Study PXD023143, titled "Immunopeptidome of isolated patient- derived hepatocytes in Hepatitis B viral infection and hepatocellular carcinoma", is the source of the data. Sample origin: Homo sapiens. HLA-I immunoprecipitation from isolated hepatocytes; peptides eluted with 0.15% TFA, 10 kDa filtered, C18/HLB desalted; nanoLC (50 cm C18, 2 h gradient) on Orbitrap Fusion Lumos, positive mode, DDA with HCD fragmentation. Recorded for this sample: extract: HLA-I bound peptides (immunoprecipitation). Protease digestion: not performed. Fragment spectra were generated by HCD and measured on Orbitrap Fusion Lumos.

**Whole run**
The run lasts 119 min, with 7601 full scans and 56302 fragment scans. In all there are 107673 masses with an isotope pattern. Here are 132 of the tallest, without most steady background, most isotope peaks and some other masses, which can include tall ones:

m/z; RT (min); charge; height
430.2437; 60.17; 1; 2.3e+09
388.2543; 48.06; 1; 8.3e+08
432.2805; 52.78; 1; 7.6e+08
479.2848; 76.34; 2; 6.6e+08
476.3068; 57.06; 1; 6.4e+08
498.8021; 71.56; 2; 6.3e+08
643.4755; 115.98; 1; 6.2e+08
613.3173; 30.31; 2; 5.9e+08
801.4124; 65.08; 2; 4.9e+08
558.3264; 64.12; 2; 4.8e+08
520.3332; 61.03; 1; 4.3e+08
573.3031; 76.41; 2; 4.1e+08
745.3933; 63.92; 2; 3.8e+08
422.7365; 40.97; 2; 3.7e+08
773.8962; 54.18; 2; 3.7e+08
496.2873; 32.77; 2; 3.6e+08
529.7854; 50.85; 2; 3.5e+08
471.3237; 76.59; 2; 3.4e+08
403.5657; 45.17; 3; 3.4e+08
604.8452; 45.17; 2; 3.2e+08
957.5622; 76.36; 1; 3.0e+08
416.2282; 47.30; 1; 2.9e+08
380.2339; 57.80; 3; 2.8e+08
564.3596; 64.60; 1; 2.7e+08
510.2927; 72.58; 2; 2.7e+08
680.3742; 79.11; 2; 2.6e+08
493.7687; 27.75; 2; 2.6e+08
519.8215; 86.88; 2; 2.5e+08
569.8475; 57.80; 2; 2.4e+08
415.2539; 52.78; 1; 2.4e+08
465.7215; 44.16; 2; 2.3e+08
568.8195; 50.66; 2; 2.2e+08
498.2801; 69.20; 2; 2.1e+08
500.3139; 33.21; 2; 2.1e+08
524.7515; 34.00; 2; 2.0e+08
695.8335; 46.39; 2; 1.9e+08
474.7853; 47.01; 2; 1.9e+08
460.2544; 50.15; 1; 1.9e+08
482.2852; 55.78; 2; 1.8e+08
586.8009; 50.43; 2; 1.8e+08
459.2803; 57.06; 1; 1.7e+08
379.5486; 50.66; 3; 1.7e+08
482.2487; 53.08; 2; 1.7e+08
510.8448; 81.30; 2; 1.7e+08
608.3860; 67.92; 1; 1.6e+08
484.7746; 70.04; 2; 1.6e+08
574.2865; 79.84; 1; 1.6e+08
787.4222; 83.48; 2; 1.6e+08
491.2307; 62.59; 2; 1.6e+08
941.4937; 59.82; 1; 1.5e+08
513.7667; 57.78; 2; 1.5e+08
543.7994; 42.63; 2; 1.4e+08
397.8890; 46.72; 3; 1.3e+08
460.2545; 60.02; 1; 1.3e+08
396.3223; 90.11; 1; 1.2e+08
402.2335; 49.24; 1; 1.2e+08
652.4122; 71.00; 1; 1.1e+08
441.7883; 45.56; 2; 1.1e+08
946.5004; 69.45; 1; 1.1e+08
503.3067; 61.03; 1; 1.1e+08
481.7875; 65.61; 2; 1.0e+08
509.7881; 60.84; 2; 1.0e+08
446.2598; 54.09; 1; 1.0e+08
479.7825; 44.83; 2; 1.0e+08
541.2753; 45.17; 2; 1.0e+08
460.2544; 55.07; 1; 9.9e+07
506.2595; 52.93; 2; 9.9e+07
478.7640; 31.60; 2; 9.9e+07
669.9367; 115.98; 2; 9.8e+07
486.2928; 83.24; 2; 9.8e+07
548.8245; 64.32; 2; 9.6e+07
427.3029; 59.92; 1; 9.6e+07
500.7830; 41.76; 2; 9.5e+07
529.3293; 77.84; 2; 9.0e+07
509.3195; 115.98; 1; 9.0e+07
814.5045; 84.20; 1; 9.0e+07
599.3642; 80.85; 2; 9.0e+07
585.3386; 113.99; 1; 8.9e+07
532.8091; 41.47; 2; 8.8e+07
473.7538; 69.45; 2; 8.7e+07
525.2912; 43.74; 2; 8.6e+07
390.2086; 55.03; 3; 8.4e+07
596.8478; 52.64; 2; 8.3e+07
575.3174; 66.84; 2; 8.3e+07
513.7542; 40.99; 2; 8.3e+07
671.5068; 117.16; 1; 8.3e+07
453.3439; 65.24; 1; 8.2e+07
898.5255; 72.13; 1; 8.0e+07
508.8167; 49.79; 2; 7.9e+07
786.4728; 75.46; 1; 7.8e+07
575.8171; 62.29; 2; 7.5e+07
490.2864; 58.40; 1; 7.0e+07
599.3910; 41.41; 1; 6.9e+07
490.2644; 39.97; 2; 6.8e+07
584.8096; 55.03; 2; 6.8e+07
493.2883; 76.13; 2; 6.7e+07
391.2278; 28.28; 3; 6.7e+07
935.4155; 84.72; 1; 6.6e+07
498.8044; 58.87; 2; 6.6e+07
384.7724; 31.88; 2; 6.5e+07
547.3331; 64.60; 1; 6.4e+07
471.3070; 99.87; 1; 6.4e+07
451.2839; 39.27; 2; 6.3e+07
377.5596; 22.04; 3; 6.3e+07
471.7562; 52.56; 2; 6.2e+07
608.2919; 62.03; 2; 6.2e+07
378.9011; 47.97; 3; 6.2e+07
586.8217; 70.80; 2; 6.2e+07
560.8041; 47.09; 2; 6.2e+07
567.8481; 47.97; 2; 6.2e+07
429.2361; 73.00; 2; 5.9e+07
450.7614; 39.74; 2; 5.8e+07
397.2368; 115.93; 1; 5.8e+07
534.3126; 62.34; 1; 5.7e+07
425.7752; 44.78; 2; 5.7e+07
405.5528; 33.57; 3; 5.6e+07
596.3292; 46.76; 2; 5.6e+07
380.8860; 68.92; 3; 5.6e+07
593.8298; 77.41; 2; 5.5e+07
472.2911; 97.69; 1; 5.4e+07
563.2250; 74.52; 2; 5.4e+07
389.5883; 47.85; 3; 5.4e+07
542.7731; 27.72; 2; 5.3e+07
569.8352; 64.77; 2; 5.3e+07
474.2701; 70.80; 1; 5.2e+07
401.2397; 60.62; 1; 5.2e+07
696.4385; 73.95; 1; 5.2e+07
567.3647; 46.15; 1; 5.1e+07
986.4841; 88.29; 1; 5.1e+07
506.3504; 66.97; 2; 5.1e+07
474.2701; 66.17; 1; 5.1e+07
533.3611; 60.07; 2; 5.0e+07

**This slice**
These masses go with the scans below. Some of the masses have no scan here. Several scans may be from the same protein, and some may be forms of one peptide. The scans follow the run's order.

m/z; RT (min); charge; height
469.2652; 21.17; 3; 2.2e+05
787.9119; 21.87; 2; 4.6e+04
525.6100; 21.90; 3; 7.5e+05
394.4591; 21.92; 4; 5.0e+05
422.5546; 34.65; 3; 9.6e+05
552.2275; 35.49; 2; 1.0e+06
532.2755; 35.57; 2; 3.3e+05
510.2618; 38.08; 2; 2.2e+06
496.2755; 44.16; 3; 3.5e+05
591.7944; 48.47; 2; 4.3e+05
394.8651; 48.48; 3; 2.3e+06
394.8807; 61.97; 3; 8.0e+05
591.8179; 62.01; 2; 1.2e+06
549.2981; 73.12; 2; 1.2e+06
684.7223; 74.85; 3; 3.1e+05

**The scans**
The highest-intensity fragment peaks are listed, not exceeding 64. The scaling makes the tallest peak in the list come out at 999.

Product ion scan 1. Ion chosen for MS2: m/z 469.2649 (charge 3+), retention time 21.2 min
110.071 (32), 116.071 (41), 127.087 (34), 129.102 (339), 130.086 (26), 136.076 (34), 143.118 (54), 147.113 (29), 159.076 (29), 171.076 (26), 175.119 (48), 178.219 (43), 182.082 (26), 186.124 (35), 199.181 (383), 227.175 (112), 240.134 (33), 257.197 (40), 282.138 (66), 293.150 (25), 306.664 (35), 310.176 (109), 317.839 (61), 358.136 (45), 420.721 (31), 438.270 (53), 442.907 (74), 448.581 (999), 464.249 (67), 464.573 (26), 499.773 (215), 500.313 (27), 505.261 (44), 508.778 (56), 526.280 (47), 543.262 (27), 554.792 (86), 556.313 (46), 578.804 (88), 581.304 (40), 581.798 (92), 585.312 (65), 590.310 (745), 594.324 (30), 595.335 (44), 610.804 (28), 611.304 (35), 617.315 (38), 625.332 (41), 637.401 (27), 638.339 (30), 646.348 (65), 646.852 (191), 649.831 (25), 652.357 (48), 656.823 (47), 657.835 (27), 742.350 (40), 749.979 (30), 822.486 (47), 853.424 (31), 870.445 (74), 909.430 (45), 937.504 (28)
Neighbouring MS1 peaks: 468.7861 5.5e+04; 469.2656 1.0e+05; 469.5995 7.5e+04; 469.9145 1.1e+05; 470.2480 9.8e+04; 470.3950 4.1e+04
Marked peaks: 136.076 is Y immonium, 182.082 is y1, 199.181 is a2, 227.175 is b2, 293.150 is y2-NH3, 310.176 is y2, 358.136 is int NDQ, 438.270 is y3, 526.280 is y8++, 554.792 is y9++, 581.304 is y10-H2O++, 581.798 is y10-NH3++, 590.310 is y10++, 638.339 is y11-NH3++, 646.852 is y11++, 822.486 is y6, 937.504 is y7
Best candidate: IIAGNDQQKKKY
Est. probability: 99%
Protein: Medium-chain specific acyl-CoA dehydrogenase, mitochondrial (ACADM, P11310)

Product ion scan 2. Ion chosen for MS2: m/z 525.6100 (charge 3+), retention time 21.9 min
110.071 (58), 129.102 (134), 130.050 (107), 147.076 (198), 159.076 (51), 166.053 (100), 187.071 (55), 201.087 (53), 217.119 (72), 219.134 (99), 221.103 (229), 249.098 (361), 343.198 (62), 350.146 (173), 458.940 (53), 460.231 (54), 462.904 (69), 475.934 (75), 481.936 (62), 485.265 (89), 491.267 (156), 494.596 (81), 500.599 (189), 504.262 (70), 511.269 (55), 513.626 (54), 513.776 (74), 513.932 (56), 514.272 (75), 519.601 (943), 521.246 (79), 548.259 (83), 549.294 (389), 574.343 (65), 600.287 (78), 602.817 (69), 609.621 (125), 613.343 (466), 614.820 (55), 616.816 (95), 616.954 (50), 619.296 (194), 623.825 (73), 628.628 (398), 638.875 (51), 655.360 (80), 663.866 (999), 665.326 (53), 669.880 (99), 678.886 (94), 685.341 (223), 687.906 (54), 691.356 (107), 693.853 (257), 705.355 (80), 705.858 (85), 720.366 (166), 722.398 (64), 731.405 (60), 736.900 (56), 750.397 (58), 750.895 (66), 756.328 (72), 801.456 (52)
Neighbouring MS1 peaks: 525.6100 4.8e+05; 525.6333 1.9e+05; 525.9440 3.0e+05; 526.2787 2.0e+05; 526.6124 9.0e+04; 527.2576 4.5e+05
Marked peaks: 110.071 is H immonium, 221.103 is a2, 249.098 is b2, 343.198 is y4, 350.146 is b3, 460.231 is b4-H2O, 513.776 is y9++, 549.294 is y10++, 613.343 is y11++, 616.816 is b10++, 663.866 is y12++, 685.341 is b12-NH3++, 693.853 is b12++, 750.397 is b13++, 750.895 is b13++ 13C
Best candidate: (-17.03)-QHTKANRQREPGLG
Est. probability: 99%
Protein: Medium-chain specific acyl-CoA dehydrogenase, mitochondrial (ACADM, P11310)

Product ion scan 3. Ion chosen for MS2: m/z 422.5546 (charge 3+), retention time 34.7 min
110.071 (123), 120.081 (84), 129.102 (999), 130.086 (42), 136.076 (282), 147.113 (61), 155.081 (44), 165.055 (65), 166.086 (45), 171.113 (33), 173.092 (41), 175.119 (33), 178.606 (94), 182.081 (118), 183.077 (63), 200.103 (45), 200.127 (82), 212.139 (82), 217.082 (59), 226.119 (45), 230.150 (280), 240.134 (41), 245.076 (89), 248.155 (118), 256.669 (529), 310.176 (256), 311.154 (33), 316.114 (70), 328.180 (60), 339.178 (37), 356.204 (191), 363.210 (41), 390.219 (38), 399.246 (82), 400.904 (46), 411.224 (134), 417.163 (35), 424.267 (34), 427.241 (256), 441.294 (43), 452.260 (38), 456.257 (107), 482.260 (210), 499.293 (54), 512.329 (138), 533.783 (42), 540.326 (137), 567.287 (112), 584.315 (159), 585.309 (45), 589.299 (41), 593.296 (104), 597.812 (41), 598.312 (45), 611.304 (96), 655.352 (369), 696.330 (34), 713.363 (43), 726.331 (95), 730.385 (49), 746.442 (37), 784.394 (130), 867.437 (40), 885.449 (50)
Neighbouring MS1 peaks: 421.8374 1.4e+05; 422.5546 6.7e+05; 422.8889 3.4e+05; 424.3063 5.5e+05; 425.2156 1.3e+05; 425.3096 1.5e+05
Marked peaks: 136.076 is Y immonium, 178.606 is b3++, 182.081 is y1, 183.077 is b2-NH3, 200.103 is b2, 310.176 is y2, 316.114 is int DEA, 328.180 is b6++, 339.178 is b3-NH3, 356.204 is b3, 399.246 is a4, 411.224 is y3, 417.163 is int DEAT, 427.241 is b4, 456.257 is int RALD, 482.260 is y4, 512.329 is a5, 533.783 is y9++, 540.326 is b5, 589.299 is y10-NH3++, 593.296 is y5-H2O, 597.812 is y10++, 598.312 is y10++ 13C, 611.304 is y5, 655.352 is b6, 726.331 is y6, 784.394 is b7
Best candidate: AQRALDEATKY
Est. probability: 99%
Protein: Medium-chain specific acyl-CoA dehydrogenase, mitochondrial (ACADM, P11310)

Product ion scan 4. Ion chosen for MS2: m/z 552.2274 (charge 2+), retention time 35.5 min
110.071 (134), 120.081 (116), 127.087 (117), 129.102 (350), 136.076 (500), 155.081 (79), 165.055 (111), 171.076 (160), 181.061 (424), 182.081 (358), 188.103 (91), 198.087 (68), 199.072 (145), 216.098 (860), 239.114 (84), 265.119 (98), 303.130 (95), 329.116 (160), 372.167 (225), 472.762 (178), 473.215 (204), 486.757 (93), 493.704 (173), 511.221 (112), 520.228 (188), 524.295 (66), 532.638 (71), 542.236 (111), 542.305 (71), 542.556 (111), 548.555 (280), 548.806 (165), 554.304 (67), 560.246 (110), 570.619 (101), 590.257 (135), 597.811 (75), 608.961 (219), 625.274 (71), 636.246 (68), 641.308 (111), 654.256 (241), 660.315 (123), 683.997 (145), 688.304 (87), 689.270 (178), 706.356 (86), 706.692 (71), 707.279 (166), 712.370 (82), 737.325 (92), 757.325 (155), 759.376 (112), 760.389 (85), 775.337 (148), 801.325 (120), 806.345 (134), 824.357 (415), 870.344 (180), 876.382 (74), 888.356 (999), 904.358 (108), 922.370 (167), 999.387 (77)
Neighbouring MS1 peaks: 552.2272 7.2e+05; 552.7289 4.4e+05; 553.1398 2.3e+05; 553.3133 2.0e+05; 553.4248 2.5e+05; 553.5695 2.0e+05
Marked peaks: 110.071 is H immonium, 120.081 is F immonium, 136.076 is Y immonium, 182.081 is y1, 188.103 is a2, 198.087 is b2-H2O, 199.072 is b2-NH3, 216.098 is b2, 239.114 is int HT, 265.119 is y2-CH4SO, 303.130 is b3, 329.116 is y2, 372.167 is int SFH, 473.215 is int SFHT, 520.228 is parent-CH4SO++, 590.257 is y5-CH4SO, 636.246 is y5-H2O, 654.256 is y5, 688.304 is b6, 737.325 is y6-CH4SO, 757.325 is b7-H2O, 775.337 is b7, 801.325 is y6, 824.357 is y7-CH4SO, 870.344 is y7-H2O, 888.356 is y7, 904.358 is b8-H2O, 922.370 is b8, 999.387 is y8-NH3
Best candidate: SQSFHTSM(+15.99)Y
Est. probability: 99%
Protein: EVI5-like protein (EVI5L, Q96CN4) (or a close relative)

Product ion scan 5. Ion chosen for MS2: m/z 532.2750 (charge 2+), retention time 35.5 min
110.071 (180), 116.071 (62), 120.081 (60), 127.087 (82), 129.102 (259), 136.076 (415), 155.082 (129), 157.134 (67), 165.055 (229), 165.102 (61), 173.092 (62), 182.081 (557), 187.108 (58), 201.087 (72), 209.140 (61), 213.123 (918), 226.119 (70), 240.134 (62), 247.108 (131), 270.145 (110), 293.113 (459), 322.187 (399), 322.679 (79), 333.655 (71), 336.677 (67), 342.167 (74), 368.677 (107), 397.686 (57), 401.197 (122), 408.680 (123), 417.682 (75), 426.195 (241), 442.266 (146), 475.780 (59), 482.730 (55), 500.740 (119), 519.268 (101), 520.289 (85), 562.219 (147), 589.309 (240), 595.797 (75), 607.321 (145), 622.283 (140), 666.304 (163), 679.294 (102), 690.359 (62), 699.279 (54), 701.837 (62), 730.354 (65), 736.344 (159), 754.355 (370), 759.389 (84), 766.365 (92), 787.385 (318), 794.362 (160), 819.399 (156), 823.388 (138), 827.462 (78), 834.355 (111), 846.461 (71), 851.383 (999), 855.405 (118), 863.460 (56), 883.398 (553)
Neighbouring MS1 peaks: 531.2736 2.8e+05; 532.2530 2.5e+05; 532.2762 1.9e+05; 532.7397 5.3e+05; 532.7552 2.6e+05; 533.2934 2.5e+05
Marked peaks: 136.076 is Y immonium, 173.092 is a2, 182.081 is y1, 201.087 is b2, 213.123 is b4-NH3++, 293.113 is y2-NH3, 442.266 is b4, 622.283 is y5, 863.460 is y7
Best candidate: AEKIPQSQY
Est. probability: 35%
Protein: Leptin receptor (LEPR, P48357), if the peptide is right
Likely co-fragmented peptide: ALHPTSM(+15.99)EY [z=2] - 322.187 is b3, 520.289 is b5, 607.321 is b6, 754.355 is b7, 883.398 is b8

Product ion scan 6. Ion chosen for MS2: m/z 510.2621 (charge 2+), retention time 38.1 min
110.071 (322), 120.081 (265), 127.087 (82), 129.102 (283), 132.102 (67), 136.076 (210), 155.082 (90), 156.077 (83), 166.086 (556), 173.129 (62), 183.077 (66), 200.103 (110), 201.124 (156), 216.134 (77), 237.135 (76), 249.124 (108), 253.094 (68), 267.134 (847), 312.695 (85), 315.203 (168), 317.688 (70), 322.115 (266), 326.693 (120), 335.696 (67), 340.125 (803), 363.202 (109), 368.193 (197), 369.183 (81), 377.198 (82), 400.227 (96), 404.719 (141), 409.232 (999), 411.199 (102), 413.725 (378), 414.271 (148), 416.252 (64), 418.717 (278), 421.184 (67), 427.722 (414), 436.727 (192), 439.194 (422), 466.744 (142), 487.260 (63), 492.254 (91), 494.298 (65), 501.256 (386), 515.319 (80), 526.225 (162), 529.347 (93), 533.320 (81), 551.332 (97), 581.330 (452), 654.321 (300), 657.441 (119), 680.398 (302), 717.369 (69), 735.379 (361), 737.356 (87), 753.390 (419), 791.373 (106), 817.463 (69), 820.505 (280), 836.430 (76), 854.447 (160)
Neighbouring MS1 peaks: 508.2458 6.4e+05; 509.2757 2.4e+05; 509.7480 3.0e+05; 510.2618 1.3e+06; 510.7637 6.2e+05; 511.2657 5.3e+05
Marked peaks: 110.071 is H immonium, 120.081 is F immonium, 166.086 is y1, 173.129 is int VT-CO, 201.124 is int VT, 216.134 is int SK, 237.135 is int HV, 249.124 is y2-H2O, 253.094 is int DH, 267.134 is y2, 315.203 is int VSK, 322.115 is b3-H2O, 340.125 is b3, 368.193 is b7-H2O++, 377.198 is b7++, 400.227 is y7-H2O++, 409.232 is y7++, 411.199 is a4, 414.271 is int VSKV, 416.252 is int SKVT, 418.717 is b8-H2O++, 421.184 is b4-H2O, 427.722 is b8++, 439.194 is b4, 466.744 is y8++, 494.298 is y4, 501.256 is parent-H2O++, 526.225 is b5, 581.330 is y5, 654.321 is b6, 680.398 is y6, 735.379 is b7-H2O, 753.390 is b7, 817.463 is y7, 836.430 is b8-H2O
Best candidate: SDHVSKVTF
Est. probability: 99%
Protein: Leptin receptor (LEPR, P48357)

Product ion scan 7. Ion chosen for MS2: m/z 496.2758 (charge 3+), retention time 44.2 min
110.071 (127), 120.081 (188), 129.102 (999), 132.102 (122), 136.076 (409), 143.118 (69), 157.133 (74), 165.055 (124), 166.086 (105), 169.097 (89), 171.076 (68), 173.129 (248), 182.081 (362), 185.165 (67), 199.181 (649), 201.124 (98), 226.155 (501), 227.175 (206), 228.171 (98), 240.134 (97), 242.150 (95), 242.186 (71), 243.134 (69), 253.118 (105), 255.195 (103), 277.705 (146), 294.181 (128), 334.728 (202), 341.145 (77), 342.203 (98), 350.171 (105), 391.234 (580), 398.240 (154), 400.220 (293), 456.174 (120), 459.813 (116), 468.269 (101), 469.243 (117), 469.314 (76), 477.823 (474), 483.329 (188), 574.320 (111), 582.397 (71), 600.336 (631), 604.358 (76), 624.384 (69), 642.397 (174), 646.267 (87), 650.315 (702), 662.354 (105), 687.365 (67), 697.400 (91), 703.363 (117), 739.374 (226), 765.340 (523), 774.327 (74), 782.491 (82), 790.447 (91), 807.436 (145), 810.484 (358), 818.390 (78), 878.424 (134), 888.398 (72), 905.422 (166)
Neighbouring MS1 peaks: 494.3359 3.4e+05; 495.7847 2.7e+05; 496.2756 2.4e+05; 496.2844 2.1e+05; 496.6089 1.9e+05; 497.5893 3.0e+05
Marked peaks: 132.102 is y1, 242.150 is y2-H2O, 242.186 is b2, 243.134 is y2-NH3, 483.329 is b4, 574.320 is y5, 582.397 is b5, 687.365 is y12++, 703.363 is y6, 818.390 is y7, 888.398 is y8-NH3, 905.422 is y8
Best candidate: IKQLVSDEDKAQL
Est. probability: 90%
Protein: Large ribosomal subunit protein uL3m (MRPL3, P09001)
Likely co-fragmented peptide: SLKGVDPKF [z=2] - 166.086 is y1, 201.124 is b2, 294.181 is y2, 391.234 is y3, 600.336 is b6, 662.354 is y6, 790.447 is y7

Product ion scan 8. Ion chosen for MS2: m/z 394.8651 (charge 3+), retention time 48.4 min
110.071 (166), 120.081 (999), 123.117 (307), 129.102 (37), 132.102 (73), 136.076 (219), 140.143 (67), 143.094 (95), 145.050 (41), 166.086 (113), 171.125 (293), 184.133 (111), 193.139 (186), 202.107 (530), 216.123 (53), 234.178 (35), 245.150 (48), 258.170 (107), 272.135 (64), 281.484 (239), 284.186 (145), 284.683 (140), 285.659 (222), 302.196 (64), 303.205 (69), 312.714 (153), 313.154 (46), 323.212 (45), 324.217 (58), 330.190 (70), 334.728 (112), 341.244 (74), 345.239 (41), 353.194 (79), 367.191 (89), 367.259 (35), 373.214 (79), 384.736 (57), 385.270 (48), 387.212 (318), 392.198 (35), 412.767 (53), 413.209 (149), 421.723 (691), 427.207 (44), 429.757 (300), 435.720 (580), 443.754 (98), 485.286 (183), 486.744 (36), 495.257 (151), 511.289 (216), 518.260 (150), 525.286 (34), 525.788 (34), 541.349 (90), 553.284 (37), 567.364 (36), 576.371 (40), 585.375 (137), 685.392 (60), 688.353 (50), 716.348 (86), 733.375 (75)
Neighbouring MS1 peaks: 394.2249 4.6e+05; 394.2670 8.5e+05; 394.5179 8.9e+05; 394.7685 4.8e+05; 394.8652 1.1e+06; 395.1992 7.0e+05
Marked peaks: 110.071 is H immonium, 120.081 is F immonium, 136.076 is Y immonium, 166.086 is y1, 272.135 is b2, 285.659 is b5++, 313.154 is y2, 367.191 is b6++, 427.207 is b7-NH3++, 435.720 is b7++, 553.284 is b5-NH3, 716.348 is b6-NH3, 733.375 is b6
Best candidate: RDAARYHFF
Est. probability: 99%
Protein: Twinfilin-2 (TWF2, Q6IBS0)

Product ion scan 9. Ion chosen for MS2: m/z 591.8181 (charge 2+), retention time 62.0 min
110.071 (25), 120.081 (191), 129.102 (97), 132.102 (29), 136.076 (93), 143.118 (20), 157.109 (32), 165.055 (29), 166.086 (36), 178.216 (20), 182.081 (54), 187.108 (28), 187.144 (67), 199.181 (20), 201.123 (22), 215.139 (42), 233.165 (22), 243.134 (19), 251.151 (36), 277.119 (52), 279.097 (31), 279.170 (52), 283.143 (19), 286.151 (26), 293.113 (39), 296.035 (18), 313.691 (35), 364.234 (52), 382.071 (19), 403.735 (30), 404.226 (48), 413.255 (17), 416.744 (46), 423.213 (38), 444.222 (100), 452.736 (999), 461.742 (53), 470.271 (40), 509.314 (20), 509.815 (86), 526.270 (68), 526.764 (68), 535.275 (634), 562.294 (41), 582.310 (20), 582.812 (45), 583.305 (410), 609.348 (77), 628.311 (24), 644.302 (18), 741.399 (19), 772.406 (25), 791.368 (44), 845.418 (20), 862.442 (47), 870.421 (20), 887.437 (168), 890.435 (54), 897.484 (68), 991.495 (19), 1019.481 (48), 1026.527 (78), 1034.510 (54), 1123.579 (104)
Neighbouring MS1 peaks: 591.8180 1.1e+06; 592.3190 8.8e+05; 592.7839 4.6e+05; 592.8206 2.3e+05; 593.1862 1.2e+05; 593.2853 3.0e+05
Marked peaks: 120.081 is F immonium, 132.102 is y1, 136.076 is Y immonium, 279.097 is int YD, 279.170 is y2, 286.151 is b2, 313.691 is b5++, 444.222 is b7-NH3++, 452.736 is b7++, 470.271 is b4, 526.270 is b8++, 582.812 is parent-H2O++, 583.305 is parent-NH3++, 609.348 is b5-NH3, 772.406 is b6-NH3, 887.437 is b7-NH3, 897.484 is y7, 1026.527 is y8, 1034.510 is b8-NH3
Best candidate: REALRYDFL
Est. probability: 95%
Protein: Solute carrier family 12 member 8 (SLC12A8, A0AV02)

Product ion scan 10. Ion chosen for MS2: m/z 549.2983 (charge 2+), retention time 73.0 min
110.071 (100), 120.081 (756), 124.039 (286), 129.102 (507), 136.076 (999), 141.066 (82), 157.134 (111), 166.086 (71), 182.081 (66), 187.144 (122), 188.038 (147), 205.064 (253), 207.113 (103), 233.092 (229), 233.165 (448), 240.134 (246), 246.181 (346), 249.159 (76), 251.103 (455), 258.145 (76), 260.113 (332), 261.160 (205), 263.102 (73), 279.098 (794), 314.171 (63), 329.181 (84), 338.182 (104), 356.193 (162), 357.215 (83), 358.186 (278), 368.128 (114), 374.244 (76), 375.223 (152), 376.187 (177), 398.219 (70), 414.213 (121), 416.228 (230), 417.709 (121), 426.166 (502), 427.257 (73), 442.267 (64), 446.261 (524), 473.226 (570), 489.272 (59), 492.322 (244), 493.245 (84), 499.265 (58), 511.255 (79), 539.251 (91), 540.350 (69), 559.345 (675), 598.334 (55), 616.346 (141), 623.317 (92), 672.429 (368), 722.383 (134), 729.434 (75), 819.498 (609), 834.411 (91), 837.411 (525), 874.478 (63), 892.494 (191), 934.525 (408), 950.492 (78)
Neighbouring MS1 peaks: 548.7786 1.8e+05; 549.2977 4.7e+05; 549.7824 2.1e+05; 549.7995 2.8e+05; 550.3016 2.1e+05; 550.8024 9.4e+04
Marked peaks: 120.081 is F immonium, 136.076 is Y immonium, 233.165 is int FL-CO, 240.134 is int EK-H2O, 246.181 is y2, 251.103 is a2, 258.145 is int EK, 261.160 is int FL, 263.102 is int DF, 279.098 is b2, 314.171 is int IAE, 329.181 is int AEK, 357.215 is y3-H2O, 374.244 is int FLI, 375.223 is y3, 376.187 is int DFL, 426.166 is b3, 427.257 is int LIAE, 442.267 is int IAEK, 446.261 is y4, 489.272 is int DFLI, 511.255 is a4, 539.251 is b4, 559.345 is y5, 672.429 is y6, 819.498 is y7, 834.411 is b7-H2O, 934.525 is y8
Best candidate: YDFLIAEKV
Est. probability: 99%
Protein: Solute carrier family 12 member 8 (SLC12A8, A0AV02)

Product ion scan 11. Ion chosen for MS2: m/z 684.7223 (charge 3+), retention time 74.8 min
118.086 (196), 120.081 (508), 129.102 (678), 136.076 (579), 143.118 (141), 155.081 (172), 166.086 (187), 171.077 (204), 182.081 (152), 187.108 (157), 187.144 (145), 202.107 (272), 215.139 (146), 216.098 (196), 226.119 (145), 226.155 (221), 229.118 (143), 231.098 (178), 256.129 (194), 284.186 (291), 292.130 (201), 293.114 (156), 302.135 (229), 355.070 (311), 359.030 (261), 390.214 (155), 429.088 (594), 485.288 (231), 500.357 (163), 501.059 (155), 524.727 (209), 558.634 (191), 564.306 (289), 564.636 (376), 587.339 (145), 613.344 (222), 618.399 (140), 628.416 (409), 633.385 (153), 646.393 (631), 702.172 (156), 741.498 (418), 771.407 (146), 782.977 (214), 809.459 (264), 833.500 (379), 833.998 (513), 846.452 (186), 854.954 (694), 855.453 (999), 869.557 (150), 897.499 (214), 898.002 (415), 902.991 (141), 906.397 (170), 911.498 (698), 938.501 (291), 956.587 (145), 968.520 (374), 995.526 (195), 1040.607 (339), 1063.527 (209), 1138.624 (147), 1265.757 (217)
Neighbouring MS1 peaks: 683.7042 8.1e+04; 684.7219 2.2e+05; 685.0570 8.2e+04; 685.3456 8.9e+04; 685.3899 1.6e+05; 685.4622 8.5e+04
Marked peaks: 118.086 is y1, 136.076 is Y immonium, 500.357 is y4, 613.344 is y11-H2O++, 618.399 is a5, 628.416 is y5, 646.393 is b5, 741.498 is y6, 809.459 is b6, 846.452 is b14-NH3++, 854.954 is b14++, 855.453 is b14++ 13C, 869.557 is y7, 902.991 is b15-NH3++, 911.498 is b15++, 938.501 is b7, 956.587 is y8, 995.526 is b8, 1040.607 is y9-NH3
Best candidate: KIYQIYEGTSQIQRLIV
Est. probability: 99%
Protein: Medium-chain specific acyl-CoA dehydrogenase, mitochondrial (ACADM, P11310)

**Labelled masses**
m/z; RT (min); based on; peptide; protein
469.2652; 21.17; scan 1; IIAGNDQQKKKY; ACADM
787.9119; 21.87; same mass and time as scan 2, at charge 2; (-17.03)-QHTKANRQREPGLG; ACADM
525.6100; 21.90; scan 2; (-17.03)-QHTKANRQREPGLG; ACADM
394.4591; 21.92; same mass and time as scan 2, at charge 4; (-17.03)-QHTKANRQREPGLG; ACADM
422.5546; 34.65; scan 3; AQRALDEATKY; ACADM
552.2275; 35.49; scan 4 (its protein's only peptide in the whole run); SQSFHTSM(+15.99)Y; EVI5L (or a close relative) (rests on one peptide)
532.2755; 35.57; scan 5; AEKIPQSQY (only a guess); LEPR, if the peptide is right
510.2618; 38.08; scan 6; SDHVSKVTF; LEPR
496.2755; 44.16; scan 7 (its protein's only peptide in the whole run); IKQLVSDEDKAQL; MRPL3 (rests on one peptide)
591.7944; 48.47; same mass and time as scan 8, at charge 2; RDAARYHFF; TWF2
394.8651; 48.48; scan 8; RDAARYHFF; TWF2
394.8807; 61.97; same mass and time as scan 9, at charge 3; REALRYDFL; SLC12A8
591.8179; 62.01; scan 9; REALRYDFL; SLC12A8
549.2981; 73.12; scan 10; YDFLIAEKV; SLC12A8
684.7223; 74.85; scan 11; KIYQIYEGTSQIQRLIV; ACADM

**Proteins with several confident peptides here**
- Scans 1, 2, 3 and 11: 4 peptides of Medium-chain specific acyl-CoA dehydrogenase, mitochondrial (ACADM, P11310). These scans cover residues 23-36, 134-145, 292-302 and 395-411 of its 421 residues.
- Scans 9 and 10: 2 peptides of Solute carrier family 12 member 8 (SLC12A8, A0AV02). These scans cover residues 292-305 of its 714 residues.